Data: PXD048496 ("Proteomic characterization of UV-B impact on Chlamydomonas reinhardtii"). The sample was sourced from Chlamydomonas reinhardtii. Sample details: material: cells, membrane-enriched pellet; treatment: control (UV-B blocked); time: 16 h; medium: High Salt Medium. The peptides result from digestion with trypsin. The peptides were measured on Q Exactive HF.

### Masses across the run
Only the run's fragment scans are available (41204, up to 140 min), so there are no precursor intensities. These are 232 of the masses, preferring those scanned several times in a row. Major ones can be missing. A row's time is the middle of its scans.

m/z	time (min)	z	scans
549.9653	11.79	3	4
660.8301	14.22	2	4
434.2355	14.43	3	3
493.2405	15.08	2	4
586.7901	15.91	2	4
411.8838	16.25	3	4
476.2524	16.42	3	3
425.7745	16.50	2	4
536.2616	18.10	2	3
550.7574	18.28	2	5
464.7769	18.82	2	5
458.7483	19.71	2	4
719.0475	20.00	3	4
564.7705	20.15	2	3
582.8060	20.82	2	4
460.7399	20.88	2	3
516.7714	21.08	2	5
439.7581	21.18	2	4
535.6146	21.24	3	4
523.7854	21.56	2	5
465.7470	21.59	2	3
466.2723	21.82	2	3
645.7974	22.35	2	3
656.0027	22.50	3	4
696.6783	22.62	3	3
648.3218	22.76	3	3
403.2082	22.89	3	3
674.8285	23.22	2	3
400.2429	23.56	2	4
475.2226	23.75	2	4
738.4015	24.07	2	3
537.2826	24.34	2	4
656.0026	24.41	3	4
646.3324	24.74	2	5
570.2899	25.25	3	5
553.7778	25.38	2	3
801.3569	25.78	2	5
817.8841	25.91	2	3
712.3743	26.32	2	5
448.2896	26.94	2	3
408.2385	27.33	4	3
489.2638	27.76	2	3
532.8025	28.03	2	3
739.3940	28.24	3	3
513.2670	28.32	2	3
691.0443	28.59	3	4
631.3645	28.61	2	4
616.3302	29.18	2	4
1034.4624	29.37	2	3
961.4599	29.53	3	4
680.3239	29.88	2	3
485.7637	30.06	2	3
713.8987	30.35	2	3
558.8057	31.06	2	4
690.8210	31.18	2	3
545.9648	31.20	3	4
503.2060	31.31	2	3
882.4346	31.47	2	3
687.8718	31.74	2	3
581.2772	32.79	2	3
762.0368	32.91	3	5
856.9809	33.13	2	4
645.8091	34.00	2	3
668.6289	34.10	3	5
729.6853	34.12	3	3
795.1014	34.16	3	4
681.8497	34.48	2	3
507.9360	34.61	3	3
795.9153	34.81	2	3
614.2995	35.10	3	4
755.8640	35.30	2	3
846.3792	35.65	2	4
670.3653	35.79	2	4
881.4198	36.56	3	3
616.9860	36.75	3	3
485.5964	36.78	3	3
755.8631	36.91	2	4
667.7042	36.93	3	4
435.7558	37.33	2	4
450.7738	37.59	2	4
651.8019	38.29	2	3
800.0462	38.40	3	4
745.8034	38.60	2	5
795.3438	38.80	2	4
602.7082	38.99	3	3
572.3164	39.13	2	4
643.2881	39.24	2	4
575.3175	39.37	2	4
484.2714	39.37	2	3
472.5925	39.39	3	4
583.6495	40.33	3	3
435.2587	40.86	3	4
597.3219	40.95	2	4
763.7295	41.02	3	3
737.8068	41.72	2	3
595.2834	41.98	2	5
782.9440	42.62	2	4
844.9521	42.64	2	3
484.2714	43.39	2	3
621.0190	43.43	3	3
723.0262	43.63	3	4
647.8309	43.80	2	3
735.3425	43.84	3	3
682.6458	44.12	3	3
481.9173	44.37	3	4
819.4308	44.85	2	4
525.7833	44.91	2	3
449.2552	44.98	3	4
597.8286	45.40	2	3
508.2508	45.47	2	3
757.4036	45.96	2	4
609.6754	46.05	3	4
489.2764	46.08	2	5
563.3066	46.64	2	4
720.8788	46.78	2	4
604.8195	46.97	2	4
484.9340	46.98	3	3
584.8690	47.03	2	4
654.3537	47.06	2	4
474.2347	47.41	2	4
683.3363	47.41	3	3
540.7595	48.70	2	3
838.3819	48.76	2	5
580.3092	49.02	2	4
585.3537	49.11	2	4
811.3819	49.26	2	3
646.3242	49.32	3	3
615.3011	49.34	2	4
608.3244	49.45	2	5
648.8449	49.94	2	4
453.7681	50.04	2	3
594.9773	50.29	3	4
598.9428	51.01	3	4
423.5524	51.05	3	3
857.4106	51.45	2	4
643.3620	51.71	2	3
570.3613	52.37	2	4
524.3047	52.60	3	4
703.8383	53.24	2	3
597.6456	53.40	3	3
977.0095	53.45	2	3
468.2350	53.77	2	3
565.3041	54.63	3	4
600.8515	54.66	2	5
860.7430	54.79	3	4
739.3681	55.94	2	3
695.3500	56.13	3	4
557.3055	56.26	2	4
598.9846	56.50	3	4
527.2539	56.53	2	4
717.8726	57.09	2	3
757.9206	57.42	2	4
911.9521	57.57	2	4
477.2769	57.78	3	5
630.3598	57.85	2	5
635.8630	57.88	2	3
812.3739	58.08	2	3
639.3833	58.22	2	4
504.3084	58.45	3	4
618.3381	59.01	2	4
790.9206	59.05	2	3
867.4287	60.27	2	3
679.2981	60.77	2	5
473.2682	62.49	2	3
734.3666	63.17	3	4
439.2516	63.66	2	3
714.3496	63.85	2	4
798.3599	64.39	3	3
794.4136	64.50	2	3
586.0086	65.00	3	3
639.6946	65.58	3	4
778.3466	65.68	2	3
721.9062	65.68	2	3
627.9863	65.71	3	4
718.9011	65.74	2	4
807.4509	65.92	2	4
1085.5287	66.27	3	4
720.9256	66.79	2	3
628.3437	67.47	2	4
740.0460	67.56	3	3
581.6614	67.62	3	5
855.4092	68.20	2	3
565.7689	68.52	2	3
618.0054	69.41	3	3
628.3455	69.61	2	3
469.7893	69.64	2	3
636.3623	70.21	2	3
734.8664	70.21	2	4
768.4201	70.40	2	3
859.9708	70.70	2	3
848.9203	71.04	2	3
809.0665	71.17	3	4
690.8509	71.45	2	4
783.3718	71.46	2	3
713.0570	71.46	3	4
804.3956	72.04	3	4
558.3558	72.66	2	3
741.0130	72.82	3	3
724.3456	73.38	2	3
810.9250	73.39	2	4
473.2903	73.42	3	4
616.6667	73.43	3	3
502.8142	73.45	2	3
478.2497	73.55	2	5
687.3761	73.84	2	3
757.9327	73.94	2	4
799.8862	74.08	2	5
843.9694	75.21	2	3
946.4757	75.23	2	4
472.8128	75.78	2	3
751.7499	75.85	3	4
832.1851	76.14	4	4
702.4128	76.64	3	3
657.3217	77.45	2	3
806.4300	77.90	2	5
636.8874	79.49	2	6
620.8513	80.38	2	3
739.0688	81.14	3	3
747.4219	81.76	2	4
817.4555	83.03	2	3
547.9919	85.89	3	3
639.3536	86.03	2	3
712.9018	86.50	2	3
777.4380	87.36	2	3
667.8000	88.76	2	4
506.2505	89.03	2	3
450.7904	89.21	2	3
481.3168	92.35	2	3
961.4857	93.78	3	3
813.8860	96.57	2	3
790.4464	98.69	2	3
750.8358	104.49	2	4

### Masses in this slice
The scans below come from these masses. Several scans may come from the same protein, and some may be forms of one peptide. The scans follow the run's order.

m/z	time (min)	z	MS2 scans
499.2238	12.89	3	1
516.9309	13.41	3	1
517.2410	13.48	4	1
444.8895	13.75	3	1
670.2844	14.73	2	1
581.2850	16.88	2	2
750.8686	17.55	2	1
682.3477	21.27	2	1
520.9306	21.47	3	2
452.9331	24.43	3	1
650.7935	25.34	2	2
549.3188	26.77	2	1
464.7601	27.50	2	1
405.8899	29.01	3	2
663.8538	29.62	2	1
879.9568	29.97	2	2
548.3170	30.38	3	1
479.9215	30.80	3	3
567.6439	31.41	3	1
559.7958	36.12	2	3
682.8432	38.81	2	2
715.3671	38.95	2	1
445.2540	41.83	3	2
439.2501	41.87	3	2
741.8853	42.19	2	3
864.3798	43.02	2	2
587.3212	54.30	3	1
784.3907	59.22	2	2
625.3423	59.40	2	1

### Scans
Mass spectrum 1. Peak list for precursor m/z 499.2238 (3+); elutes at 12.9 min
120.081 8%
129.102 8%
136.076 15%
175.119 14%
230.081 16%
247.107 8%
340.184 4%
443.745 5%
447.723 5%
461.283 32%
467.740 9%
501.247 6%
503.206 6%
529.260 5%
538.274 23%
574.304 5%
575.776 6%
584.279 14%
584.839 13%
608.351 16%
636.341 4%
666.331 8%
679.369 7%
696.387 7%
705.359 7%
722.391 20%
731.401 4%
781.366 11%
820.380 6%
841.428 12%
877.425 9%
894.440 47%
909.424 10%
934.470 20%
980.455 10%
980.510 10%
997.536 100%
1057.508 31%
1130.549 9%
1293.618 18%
Candidates: {"YM(+15.99)QYGDNFGTKR": "very high"}
Source protein: NADH dehydrogenase [ubiquinone] iron-sulfur protein 4, mitochondrial (Q6UP29)
Fragment matches: imm(F) 120.081, imm(Y) 136.076, y_1 175.119, b_2-CH4SO 247.107, y_8^2+ 447.723, y_4 461.283, y_9^2+ 529.260, y_10-H2O^2+ 584.279, y_5 608.351, y_6-NH3 705.359, y_6 722.391, y_8-NH3 877.425, y_8 894.440, y_9 1057.508

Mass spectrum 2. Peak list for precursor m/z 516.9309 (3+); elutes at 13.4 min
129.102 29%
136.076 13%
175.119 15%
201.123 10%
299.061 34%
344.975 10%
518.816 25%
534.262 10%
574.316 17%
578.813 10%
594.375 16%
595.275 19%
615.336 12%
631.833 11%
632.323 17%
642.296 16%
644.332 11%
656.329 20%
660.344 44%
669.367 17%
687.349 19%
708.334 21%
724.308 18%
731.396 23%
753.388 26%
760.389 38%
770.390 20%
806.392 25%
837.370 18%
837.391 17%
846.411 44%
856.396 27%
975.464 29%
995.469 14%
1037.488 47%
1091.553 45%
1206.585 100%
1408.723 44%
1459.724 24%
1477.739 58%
Candidates: {"AGTIDVQRNENFGK": "high"}
Source protein: Aminotransferase class I/classII large domain-containing protein (CHLRE_17g734200v5, A8IW39)
Fragment matches: y_1-H2O 129.102, b_10-NH3^2+ 534.262, y_10-NH3^2+ 595.275, y_11^2+ 660.344, y_6 708.334, y_7-H2O 846.411, y_8-NH3 975.464, y_9 1091.553, y_10 1206.585, y_13-H2O 1459.724, y_13 1477.739

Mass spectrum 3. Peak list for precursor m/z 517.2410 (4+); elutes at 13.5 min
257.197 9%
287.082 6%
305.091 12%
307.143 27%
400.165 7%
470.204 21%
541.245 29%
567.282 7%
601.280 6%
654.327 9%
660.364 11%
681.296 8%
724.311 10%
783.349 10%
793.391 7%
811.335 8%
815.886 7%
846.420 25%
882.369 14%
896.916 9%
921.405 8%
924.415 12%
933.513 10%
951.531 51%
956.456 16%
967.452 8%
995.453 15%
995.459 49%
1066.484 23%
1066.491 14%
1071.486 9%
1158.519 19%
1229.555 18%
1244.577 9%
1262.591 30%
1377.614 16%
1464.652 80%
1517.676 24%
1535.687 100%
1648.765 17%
Candidates: {"IC(+57.02)GSIASDEGRHEIAYC(+57.02)K": "very high"}
Source protein: Uncharacterized protein (CHLRE_17g701700v5, A8IQB8)
Fragment matches: internal C(+57.02)GS-H2O 287.082, internal C(+57.02)GS 305.091, y_2 307.143, b_4-H2O 400.165, y_3 470.204, y_4 541.245, y_9^2+ 567.282, y_5 654.327, y_12-NH3^2+ 724.311, y_14-H2O^2+ 815.886, y_16^2+ 896.916, y_10-H2O 1244.577, y_10 1262.591, y_11 1377.614, y_12 1464.652, y_13-H2O 1517.676, y_13 1535.687, y_14 1648.765

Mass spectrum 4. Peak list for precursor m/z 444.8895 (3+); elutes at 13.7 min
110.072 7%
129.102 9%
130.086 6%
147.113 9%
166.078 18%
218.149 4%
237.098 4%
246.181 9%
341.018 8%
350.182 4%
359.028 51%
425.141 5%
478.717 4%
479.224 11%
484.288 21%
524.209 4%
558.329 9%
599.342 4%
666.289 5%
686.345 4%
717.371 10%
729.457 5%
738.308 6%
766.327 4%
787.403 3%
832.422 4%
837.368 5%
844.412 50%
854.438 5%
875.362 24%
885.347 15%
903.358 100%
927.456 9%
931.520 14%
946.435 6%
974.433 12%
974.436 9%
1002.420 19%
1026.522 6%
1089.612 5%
Candidates: {"(+27.99)-HALEHGDDVLAK": "high"}
Source protein: Uncharacterized protein (CHLRE_17g701700v5, A8IQB8)
Fragment matches: imm(H) 110.072, y_1-H2O 129.102, y_1-NH3 130.086, y_1 147.113, y_2 218.149, b_2 237.098, b_3 350.182, internal HGDD 425.141, b_4 479.224, y_7 717.371, y_8 854.438, a_8 875.362, b_8-H2O 885.347, b_8 903.358, a_9 974.433, b_9 1002.420

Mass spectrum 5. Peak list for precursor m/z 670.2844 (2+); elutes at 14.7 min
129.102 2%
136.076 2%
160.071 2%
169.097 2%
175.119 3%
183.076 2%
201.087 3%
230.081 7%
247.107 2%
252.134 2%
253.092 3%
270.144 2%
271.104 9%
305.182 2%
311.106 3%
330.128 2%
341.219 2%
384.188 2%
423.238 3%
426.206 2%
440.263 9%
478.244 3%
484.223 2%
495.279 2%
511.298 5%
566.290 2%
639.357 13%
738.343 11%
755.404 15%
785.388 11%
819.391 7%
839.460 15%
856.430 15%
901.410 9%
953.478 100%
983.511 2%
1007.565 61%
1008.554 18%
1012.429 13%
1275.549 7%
Compared with scan 1, the neutral mass is about 156.10 Da lighter. Shifted by that mass: that scan's y_4 to 305.182 (y_3 here), y_6 to 566.290 (y_5 here), y_8 to 738.343 (y_7 here), y_9 to 901.410 (y_8 here).
Candidates: {"YM(+15.99)QYGDNFGTK": "high"}
Source protein: NADH dehydrogenase [ubiquinone] iron-sulfur protein 4, mitochondrial (Q6UP29)
Fragment matches: y_1-H2O 129.102, imm(Y) 136.076, b_2-CH4SO 247.107, y_3 305.182, b_2 311.106, y_5 566.290, y_7 738.343, y_8 901.410, y_9-NH3 1012.429

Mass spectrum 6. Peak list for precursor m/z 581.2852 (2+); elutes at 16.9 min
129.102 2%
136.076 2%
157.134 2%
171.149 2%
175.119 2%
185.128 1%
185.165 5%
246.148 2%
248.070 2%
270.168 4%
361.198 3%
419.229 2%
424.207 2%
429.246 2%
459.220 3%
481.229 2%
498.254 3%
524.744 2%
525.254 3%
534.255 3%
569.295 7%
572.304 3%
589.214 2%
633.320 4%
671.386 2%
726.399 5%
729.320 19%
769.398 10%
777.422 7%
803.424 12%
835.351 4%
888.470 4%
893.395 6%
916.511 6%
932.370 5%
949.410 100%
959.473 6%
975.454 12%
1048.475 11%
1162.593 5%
Candidates: {"IVGYC(+57.02)AHWR": "very high"}
Source protein: Citrate synthase (CHLRE_03g149100v5, A0A2K3DVJ7)
Fragment matches: imm(Y) 136.076, y_1 175.119, a_2 185.165, y_2 361.198, y_3-NH3 481.229, y_3 498.254, y_8^2+ 524.744, y_4 569.295, y_5 729.320, y_7-NH3 932.370, y_7 949.410, y_8 1048.475

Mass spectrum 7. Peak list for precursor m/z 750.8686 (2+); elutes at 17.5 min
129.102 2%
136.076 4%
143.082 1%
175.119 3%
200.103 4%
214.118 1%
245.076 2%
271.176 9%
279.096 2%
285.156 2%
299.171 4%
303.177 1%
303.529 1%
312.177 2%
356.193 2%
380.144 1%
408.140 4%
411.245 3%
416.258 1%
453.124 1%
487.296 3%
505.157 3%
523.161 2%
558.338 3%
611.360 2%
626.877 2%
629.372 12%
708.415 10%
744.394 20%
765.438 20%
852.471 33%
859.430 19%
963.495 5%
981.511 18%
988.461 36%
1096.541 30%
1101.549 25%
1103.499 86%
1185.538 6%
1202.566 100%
Candidates: {"AAGVVDEDDAAALQR": "very high"}
Source protein: Uncharacterized protein (CHLRE_12g497350v5, A0A2K3D3G3)
Fragment matches: b_2 143.082, y_1 175.119, b_3 200.103, internal AAA 214.118, internal DE 245.076, a_4 271.176, b_4 299.171, y_2 303.177, y_3 416.258, y_4 487.296, y_5 558.338, y_6 629.372, y_7 744.394, y_8 859.430, y_9 988.461, y_10 1103.499, y_11-NH3 1185.538, y_11 1202.566

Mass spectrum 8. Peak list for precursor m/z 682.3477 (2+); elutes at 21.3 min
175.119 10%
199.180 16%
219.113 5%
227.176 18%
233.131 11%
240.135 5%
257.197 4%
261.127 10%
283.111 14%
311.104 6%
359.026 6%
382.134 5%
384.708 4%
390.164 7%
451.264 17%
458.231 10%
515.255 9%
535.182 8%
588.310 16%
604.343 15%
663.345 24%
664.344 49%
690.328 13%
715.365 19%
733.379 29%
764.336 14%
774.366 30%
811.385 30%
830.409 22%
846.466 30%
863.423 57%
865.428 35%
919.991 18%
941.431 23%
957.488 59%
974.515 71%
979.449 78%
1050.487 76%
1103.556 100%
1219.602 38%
Candidates: {"M(+15.99)LEQLETIQSR": "very high"}
Source protein: Corrinoid adenosyltransferase MMAB (CHLRE_01g005850v5, A0A2K3E513)
Fragment matches: y_1 175.119, a_2 233.131, b_2 261.127, b_3 390.164, y_5 604.343, y_6-H2O 715.365, y_6 733.379, y_7 846.466, y_8-NH3 957.488, y_8 974.515, y_9 1103.556

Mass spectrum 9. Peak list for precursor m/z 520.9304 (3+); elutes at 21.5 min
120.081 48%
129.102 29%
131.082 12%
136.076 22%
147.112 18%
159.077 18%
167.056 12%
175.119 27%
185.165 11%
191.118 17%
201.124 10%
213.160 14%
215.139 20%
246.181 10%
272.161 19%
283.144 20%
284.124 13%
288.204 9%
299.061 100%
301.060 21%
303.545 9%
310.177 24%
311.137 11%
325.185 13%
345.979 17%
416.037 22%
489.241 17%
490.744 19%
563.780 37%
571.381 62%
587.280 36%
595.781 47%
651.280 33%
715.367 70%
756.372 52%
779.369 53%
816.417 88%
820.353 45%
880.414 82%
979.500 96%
Candidates: {"SALVFYTKEEAM(+15.99)R": "very high"}
Source protein: NADH dehydrogenase [ubiquinone] iron-sulfur protein 4, mitochondrial (Q6UP29)
Fragment matches: imm(F) 120.081, a_2 131.082, imm(Y) 136.076, b_2 159.077, y_1 175.119, b_3 272.161, y_9-CH4SO^2+ 563.780, y_5-CH4SO 587.280, y_9^2+ 595.781, y_5 651.280, y_6 779.369, y_7-CH4SO 816.417, y_7 880.414

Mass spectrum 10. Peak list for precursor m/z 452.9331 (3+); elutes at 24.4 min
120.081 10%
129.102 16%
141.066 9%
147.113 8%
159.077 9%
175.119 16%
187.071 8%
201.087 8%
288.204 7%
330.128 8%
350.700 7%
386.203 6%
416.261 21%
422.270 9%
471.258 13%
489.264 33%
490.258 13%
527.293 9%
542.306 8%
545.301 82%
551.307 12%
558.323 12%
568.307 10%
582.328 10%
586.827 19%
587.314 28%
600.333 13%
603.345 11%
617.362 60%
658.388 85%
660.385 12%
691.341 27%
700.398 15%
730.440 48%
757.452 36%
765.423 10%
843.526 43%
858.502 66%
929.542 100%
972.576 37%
Candidates: {"IADKATVLEQLR": "very high"}
Source protein: Uncharacterized protein (CHLRE_12g497350v5, A0A2K3D3G3)
Fragment matches: y_1 175.119, y_2 288.204, internal ADKA 386.203, y_3 416.261, y_4-H2O 527.293, y_4 545.301, b_6-H2O 582.328, y_10^2+ 586.827, b_6 600.333, y_5 658.388, y_6 757.452, y_7 858.502, y_8 929.542
Likely also present: ADAEELLKENVK (3+, m/z 453.58): y_1 147.113, b_2 187.071, y_4 489.264, y_5 617.362, y_6 730.440, y_7 843.526, y_8 972.576

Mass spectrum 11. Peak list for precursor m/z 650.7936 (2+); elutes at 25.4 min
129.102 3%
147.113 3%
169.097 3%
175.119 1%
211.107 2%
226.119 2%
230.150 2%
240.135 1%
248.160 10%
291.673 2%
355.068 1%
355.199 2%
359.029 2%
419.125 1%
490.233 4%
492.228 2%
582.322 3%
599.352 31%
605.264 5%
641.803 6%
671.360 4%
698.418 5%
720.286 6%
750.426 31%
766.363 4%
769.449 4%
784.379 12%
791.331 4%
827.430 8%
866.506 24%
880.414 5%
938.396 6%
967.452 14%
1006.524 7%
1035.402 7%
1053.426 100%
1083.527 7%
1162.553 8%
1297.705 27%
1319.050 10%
Candidates: {"(+27.99)-TGFDDRAFDTK": "high"}
Source protein: RNA helicase (CHLRE_06g298650v5, A0A2K3DQS2)
Fragment matches: y_1-H2O 129.102, y_1 147.113, y_2-H2O 230.150, y_2 248.160, b_7 791.331, b_8 938.396, y_8 967.452, b_9 1053.426

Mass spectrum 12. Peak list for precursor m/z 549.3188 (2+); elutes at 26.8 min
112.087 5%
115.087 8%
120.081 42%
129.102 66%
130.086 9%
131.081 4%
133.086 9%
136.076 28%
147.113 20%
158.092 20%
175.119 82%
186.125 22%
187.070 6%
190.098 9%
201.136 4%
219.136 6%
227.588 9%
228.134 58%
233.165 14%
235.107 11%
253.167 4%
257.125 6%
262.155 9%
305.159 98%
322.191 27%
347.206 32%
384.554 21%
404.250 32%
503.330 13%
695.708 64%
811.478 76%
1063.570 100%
Candidates: none found

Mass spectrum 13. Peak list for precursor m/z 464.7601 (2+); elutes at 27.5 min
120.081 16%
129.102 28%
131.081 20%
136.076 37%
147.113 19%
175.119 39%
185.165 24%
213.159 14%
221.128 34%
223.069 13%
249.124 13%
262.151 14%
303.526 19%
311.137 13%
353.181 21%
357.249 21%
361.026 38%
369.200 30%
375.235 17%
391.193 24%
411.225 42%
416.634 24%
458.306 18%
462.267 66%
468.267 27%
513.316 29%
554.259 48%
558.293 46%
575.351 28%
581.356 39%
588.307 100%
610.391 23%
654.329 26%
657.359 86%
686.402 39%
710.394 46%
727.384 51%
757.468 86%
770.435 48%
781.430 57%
Candidates: {"SALVFYTK": "very high"}
Source protein: NADH dehydrogenase [ubiquinone] iron-sulfur protein 4, mitochondrial (Q6UP29)
Fragment matches: imm(F) 120.081, y_1-H2O 129.102, a_2 131.081, imm(Y) 136.076, y_1 147.113, y_3 411.225, y_4 558.293, y_5 657.359, y_6 770.435

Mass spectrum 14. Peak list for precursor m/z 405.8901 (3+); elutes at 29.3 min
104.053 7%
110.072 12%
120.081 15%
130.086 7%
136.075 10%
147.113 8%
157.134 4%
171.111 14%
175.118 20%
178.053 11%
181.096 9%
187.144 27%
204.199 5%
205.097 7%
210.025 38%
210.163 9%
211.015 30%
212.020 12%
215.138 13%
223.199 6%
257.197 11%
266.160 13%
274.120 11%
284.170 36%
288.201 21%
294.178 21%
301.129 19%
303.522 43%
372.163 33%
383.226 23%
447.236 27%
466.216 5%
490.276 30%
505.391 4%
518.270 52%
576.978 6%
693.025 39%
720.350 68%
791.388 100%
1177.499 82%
Candidates: {"IPTIAAMAYHK": "very high"}
Source protein: Citrate synthase (CHLRE_03g149100v5, A0A2K3DVJ7)
Fragment matches: imm(M) 104.053, imm(H) 110.072, y_1-NH3 130.086, imm(Y) 136.075, y_1 147.113, y_2-H2O 266.160, internal AAM 274.120, y_2 284.170, b_3-H2O 294.178, internal AYH 372.163, internal PTIA 383.226, y_3 447.236, y_4 518.270, y_6 720.350, y_7 791.388

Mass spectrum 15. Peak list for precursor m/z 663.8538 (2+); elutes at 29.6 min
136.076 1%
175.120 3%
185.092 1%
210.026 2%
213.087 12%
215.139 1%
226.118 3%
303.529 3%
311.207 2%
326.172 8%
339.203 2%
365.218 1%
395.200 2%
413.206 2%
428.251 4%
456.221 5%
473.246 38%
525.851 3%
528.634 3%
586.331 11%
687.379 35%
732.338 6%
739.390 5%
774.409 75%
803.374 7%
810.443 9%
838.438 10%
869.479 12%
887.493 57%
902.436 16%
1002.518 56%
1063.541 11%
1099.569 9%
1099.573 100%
Candidates: {"AGVPDLSTLPSNR": "very high"}
Source protein: NADH dehydrogenase [ubiquinone] iron-sulfur protein 4, mitochondrial (Q6UP29)
Fragment matches: y_1 175.120, internal PS 185.092, internal PD 213.087, internal TL 215.139, internal PDL 326.172, y_4-NH3 456.221, y_4 473.246, y_5 586.331, y_6 687.379, y_7 774.409, y_8-H2O 869.479, y_8 887.493, y_9 1002.518, y_10 1099.573

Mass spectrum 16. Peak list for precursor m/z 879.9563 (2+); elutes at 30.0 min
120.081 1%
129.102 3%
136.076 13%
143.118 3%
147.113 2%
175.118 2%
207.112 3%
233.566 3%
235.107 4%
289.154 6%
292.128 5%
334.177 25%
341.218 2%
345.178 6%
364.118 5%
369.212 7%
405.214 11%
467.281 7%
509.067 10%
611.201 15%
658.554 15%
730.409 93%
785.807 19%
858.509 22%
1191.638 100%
Candidates: {"GIYAYGFEKPSAIQSK": "high"}
Source protein: RNA helicase (CHLRE_06g298650v5, A0A2K3DQS2)
Fragment matches: imm(F) 120.081, y_1-H2O 129.102, imm(Y) 136.076, a_2 143.118, y_1 147.113, internal YA-CO 207.112, internal YA 235.107, internal AYG 292.128, b_3 334.177, y_3-NH3 345.178, internal PSAI 369.212, b_4 405.214, y_7 730.409, y_8 858.509, y_11 1191.638

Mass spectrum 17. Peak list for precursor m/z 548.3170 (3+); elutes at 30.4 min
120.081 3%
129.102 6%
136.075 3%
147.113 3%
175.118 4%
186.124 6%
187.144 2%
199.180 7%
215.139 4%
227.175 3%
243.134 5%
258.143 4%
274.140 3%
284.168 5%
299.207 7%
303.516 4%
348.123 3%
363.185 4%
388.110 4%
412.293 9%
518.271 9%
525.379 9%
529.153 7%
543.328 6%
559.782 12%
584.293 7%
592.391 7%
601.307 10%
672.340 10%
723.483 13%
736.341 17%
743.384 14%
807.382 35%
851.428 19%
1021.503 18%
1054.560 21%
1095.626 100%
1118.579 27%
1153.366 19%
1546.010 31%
Against scan 14, this peptide measures about 427.28 Da heavier. The peaks in common include that scan's y_1, y_2 and y_4.
Candidates: {"LLGKIPTIAAM(+15.99)AYHK": "very high"}
Source protein: Citrate synthase (CHLRE_03g149100v5, A0A2K3DVJ7)
Fragment matches: y_1-H2O 129.102, imm(Y) 136.075, y_1 147.113, a_2 199.180, b_2 227.175, y_2 284.168, internal LGK 299.207, b_4 412.293, y_4 518.271, b_5 525.379, y_10^2+ 559.782, y_5-CH4SO 601.307, b_7 723.483, y_6 736.341, y_7-CH4SO 743.384, y_7 807.382, y_9 1021.503, y_10-CH4SO 1054.560, y_10 1118.579

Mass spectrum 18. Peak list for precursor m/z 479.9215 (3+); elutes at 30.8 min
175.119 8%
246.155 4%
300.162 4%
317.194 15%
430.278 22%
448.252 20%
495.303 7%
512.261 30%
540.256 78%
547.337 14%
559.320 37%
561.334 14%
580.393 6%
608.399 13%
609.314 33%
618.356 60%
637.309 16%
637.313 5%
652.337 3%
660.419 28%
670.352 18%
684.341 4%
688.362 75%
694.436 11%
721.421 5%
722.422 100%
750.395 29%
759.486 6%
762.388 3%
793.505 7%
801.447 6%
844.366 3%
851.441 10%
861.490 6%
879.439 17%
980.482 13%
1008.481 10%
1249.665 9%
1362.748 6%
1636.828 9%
Candidates: {"YRGYPIEELAAR": "very high"}
Source protein: Citrate synthase (CHLRE_03g149100v5, A0A2K3DVJ7)
Fragment matches: y_1 175.119, y_2 246.155, y_3 317.194, y_4 430.278, a_4 512.261, b_4 540.256, y_5 559.320, a_5 609.314, b_5 637.309, y_6-H2O 670.352, y_6 688.362, b_6 750.395, y_7 801.447, a_7 851.441, b_7 879.439, a_8 980.482, b_8 1008.481

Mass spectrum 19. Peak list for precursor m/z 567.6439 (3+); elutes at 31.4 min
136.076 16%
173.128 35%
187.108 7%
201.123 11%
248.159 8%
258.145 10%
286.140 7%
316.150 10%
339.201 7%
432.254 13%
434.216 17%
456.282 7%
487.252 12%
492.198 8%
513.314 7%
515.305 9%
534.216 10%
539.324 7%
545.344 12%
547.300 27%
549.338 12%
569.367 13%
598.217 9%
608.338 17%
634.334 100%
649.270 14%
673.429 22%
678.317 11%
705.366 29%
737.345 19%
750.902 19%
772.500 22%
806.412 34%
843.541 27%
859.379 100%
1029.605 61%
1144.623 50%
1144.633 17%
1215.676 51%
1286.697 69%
Candidates: {"TVDVAADGEAVKLTVGR": "very high"}
Source protein: Ribosomal eL28/Mak16 domain-containing protein (CHLRE_11g467578v5, A0A2K3D7C4)
Fragment matches: a_2 173.128, b_2 201.123, internal TVG 258.145, internal DVA 286.140, b_3 316.150, y_4 432.254, y_10^2+ 515.305, y_5 545.344, y_12^2+ 608.338, y_6 673.429, y_15^2+ 750.902, y_7 772.500, y_8 843.541, y_10 1029.605, y_11 1144.633, y_12 1215.676, y_13 1286.697
Likely also present: YGDDFDGQTASLC(+57.02)VR (3+, m/z 568.58): y_3 434.216, y_4 547.300, b_5 598.217, y_5 634.334, y_6 705.366

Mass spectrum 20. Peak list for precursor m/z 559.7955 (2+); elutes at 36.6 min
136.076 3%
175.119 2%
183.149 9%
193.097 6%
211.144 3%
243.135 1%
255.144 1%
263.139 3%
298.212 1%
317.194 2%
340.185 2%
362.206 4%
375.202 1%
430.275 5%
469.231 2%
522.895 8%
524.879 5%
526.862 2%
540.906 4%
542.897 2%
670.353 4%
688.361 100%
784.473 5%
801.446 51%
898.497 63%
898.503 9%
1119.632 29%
Against scan 18, the neutral mass is about 319.17 Da lighter. Shared peaks include scan 18's y_1, y_3, y_4, y_6 and y_7.
Candidates: {"GYPIEELAAR": "very high"}
Source protein: Citrate synthase (CHLRE_03g149100v5, A0A2K3DVJ7)
Fragment matches: imm(Y) 136.076, y_1 175.119, internal PI-CO 183.149, a_2 193.097, internal PI 211.144, internal IE 243.135, y_3 317.194, internal PIE 340.185, y_4 430.275, internal PIEE 469.231, y_6-H2O 670.353, y_6 688.361, y_7 801.446, y_8 898.497

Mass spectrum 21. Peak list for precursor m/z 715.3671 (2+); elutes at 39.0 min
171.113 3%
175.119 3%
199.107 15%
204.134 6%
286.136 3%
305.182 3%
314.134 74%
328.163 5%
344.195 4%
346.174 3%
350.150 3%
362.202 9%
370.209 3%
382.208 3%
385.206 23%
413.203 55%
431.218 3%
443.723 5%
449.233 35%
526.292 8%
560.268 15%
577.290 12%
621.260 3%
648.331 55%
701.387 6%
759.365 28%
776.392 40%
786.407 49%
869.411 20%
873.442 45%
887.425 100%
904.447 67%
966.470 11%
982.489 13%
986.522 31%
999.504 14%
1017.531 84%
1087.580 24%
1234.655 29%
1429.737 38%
Candidates: {"(+27.99)-GLDVIQQAQSGTGK": "high"}
Source protein: RNA helicase (CHLRE_06g298650v5, A0A2K3DQS2)
Fragment matches: a_2 171.113, b_2 199.107, y_2 204.134, a_3 286.136, y_3 305.182, b_3 314.134, internal QQA 328.163, y_4-H2O 344.195, y_4 362.202, internal IQQ 370.209, a_4 385.206, b_4 413.203, y_9-H2O^2+ 443.723, y_5 449.233, b_5 526.292, y_6-NH3 560.268, y_6 577.290, y_7 648.331, y_8-NH3 759.365, y_8 776.392, y_9-NH3 887.425, y_9 904.447, y_10 1017.531

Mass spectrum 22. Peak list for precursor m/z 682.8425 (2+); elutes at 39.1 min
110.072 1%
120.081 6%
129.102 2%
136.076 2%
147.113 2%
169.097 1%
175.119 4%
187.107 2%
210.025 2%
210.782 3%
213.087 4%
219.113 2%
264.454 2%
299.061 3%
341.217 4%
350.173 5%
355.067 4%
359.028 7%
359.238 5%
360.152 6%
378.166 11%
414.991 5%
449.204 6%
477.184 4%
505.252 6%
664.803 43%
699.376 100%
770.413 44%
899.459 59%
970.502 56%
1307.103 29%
Candidates: unknown

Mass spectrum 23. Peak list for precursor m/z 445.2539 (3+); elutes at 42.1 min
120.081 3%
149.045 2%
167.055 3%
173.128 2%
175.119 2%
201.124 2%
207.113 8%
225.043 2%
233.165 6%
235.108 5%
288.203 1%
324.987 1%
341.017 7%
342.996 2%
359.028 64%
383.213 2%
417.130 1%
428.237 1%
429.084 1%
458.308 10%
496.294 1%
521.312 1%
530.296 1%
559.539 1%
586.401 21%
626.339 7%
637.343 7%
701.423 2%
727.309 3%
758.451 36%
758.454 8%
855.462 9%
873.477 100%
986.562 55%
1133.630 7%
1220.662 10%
Candidates: {"ISFIDGDKGILR": "very high"}
Source protein: Citrate synthase (CHLRE_03g149100v5, A0A2K3DVJ7)
Fragment matches: imm(F) 120.081, a_2 173.128, y_1 175.119, b_2 201.124, internal SF-CO 207.113, internal SF 235.108, y_2 288.203, y_8-H2O^2+ 428.237, y_4 458.308, y_5 586.401, y_6 701.423, y_7 758.451, y_8-H2O 855.462, y_8 873.477, y_9 986.562, y_10 1133.630, y_11 1220.662

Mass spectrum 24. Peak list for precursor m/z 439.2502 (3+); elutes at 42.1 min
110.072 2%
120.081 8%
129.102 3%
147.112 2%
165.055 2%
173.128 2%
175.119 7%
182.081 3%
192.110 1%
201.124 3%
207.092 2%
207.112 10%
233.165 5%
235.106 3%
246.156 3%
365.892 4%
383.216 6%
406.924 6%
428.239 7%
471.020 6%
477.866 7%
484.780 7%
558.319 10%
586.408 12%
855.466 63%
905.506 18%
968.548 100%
Candidates: {"ISFID(-18.01)GDKGILR": "very low", "ISFIDGD(-18.01)KGILR": "very low"}
Source protein: Citrate synthase (CHLRE_03g149100v5, A0A2K3DVJ7), if the peptide is right
Fragment matches (first sequence): imm(F) 120.081, a_2 173.128, y_1 175.119, b_2 201.124, internal SF-CO 207.112, internal SF 235.106, y_8^2+ 428.239, y_9^2+ 484.780, y_10^2+ 558.319, y_5 586.408, y_8 855.466, y_9 968.548

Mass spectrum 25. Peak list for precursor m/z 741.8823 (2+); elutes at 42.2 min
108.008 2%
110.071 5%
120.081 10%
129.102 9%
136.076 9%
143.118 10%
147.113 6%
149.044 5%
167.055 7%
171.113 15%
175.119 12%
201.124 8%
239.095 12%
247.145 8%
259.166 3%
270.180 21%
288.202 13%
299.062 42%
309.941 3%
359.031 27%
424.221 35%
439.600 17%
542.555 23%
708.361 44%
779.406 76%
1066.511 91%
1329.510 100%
Candidates: {"GIVFSAEAGNLYNK": "very high"}
Source protein: Ribosomal eL28/Mak16 domain-containing protein (CHLRE_11g467578v5, A0A2K3D7C4)
Fragment matches: imm(F) 120.081, y_1-H2O 129.102, imm(Y) 136.076, a_2 143.118, y_1 147.113, b_2 171.113, internal VF 247.145, b_3 270.180, y_3 424.221, y_6 708.361, y_7 779.406, y_10 1066.511

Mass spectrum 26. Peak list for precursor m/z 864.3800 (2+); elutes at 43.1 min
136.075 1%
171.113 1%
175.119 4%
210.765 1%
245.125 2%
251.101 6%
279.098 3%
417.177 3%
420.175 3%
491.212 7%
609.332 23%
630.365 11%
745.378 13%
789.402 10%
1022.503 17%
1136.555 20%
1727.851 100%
Candidates: unassigned

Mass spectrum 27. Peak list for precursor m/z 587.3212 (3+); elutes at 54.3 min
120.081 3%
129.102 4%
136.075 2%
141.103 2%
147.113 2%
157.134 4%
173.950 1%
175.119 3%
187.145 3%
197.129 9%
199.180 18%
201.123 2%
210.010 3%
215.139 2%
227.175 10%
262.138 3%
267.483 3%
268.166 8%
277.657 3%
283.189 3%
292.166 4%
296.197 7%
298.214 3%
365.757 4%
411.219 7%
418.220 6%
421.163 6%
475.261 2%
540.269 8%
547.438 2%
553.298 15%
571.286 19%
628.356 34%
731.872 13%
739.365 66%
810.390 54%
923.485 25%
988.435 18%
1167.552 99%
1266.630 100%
Candidates: {"IIAPVVDEIAGEYKDK": "very high"}
Source protein: Thioredoxin M-type, chloroplastic (TRXM, P23400)
Fragment matches: y_1-H2O 129.102, imm(Y) 136.075, y_1 147.113, internal PV 197.129, a_2 199.180, b_2 227.175, y_2 262.138, internal APV 268.166, internal YK 292.166, internal PVV 296.197, b_3 298.214, internal PVVDE 540.269, y_4 553.298, y_13^2+ 731.872, y_6 739.365, y_7 810.390, y_8 923.485, y_10 1167.552, y_11 1266.630

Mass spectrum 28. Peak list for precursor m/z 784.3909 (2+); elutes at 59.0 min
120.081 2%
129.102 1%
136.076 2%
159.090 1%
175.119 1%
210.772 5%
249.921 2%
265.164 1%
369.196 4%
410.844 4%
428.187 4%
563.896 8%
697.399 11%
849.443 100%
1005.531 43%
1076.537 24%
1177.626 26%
Candidates: {"EGGFTAGVPLDTFTR": "high"}
Source protein: NADH dehydrogenase [ubiquinone] iron-sulfur protein 4, mitochondrial (Q6UP29)
Fragment matches: imm(F) 120.081, y_1 175.119, y_7 849.443, y_9 1005.531, y_11 1177.626

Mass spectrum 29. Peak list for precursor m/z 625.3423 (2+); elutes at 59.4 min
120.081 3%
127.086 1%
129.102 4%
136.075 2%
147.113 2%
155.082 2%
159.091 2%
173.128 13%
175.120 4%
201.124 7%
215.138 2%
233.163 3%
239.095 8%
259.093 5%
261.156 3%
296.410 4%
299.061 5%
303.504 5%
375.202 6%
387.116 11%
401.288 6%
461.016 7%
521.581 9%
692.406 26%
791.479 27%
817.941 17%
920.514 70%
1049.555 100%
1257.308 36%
Candidates: {"SLEEVQYLLR": "very high"}
Source protein: Peptidyl-prolyl cis-trans isomerase CYP38-like PsbQ-like domain-containing protein (CHLRE_06g303300v5, A8INE5)
Fragment matches: imm(Y) 136.075, a_2 173.128, y_1 175.120, b_2 201.124, internal EE 259.093, y_3 401.288, y_5 692.406, y_6 791.479, y_7 920.514, y_8 1049.555

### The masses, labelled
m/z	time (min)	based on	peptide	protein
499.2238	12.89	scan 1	YM(+15.99)QYGDNFGTKR	NADH dehydrogenase [ubiquinone] iron-sulfur protein 4, mitochondrial (Q6UP29)
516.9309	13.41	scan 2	AGTIDVQRNENFGK	Aminotransferase class I/classII large domain-containing protein (A8IW39)
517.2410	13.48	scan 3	IC(+57.02)GSIASDEGRHEIAYC(+57.02)K	Uncharacterized protein (A8IQB8)
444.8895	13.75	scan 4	(+27.99)-HALEHGDDVLAK	Uncharacterized protein (A8IQB8)
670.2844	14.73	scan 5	YM(+15.99)QYGDNFGTK	NADH dehydrogenase [ubiquinone] iron-sulfur protein 4, mitochondrial (Q6UP29)
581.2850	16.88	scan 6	IVGYC(+57.02)AHWR	Citrate synthase (A0A2K3DVJ7)
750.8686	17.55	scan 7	AAGVVDEDDAAALQR	Uncharacterized protein (A0A2K3D3G3)
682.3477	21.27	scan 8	M(+15.99)LEQLETIQSR	Corrinoid adenosyltransferase MMAB (A0A2K3E513)
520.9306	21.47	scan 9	SALVFYTKEEAM(+15.99)R	NADH dehydrogenase [ubiquinone] iron-sulfur protein 4, mitochondrial (Q6UP29)
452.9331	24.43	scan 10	IADKATVLEQLR	Uncharacterized protein (A0A2K3D3G3)
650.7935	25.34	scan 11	(+27.99)-TGFDDRAFDTK	RNA helicase (A0A2K3DQS2)
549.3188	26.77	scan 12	unassigned	-
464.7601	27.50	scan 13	SALVFYTK	NADH dehydrogenase [ubiquinone] iron-sulfur protein 4, mitochondrial (Q6UP29)
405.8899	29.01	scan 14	IPTIAAMAYHK	Citrate synthase (A0A2K3DVJ7)
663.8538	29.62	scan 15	AGVPDLSTLPSNR	NADH dehydrogenase [ubiquinone] iron-sulfur protein 4, mitochondrial (Q6UP29)
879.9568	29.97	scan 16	GIYAYGFEKPSAIQSK	RNA helicase (A0A2K3DQS2)
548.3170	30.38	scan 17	LLGKIPTIAAM(+15.99)AYHK	Citrate synthase (A0A2K3DVJ7)
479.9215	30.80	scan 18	YRGYPIEELAAR	Citrate synthase (A0A2K3DVJ7)
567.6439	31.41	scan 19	TVDVAADGEAVKLTVGR	Ribosomal eL28/Mak16 domain-containing protein (A0A2K3D7C4)
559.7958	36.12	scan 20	GYPIEELAAR	Citrate synthase (A0A2K3DVJ7)
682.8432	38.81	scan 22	unassigned	-
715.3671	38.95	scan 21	(+27.99)-GLDVIQQAQSGTGK	RNA helicase (A0A2K3DQS2)
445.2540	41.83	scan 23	ISFIDGDKGILR	Citrate synthase (A0A2K3DVJ7)
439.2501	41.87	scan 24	ISFID(-18.01)GDKGILR (only a guess)	Citrate synthase (A0A2K3DVJ7), if the peptide is right
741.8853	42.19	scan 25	GIVFSAEAGNLYNK	Ribosomal eL28/Mak16 domain-containing protein (A0A2K3D7C4)
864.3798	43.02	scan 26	unassigned	-
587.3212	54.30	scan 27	IIAPVVDEIAGEYKDK	TRXM
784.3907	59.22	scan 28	EGGFTAGVPLDTFTR	NADH dehydrogenase [ubiquinone] iron-sulfur protein 4, mitochondrial (Q6UP29)
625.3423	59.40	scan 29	SLEEVQYLLR	Peptidyl-prolyl cis-trans isomerase CYP38-like PsbQ-like domain-containing protein (A8INE5)

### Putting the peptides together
- Scans 1, 5, 9, 13, 15 and 28: 6 peptides of NADH dehydrogenase [ubiquinone] iron-sulfur protein 4, mitochondrial (Q6UP29). These scans cover residues 49-63, 122-134 and 159-183 of its 187 residues.
- Scans 3 and 4: 2 peptides of Uncharacterized protein (CHLRE_17g701700v5, A8IQB8). These scans cover residues 240-269 of its 401 residues.
- Scans 6, 14, 17, 18, 20 and 23: 6 peptides of Citrate synthase (CHLRE_03g149100v5, A0A2K3DVJ7). These scans cover residues 92-115, 207-221 and 429-437 of its 495 residues. Scan 24 may belong here too.
- Scans 7 and 10: 2 peptides of Uncharacterized protein (CHLRE_12g497350v5, A0A2K3D3G3). These scans cover residues 1297-1323 of its 1801 residues.
- Scans 11, 16 and 21: 3 peptides of RNA helicase (CHLRE_06g298650v5, A0A2K3DQS2). These scans cover residues 60-70, 105-120 and 128-141 of its 464 residues.
- Scans 19 and 25: 2 peptides of Ribosomal eL28/Mak16 domain-containing protein (CHLRE_11g467578v5, A0A2K3D7C4). These scans cover residues 23-36 and 49-65 of its 126 residues.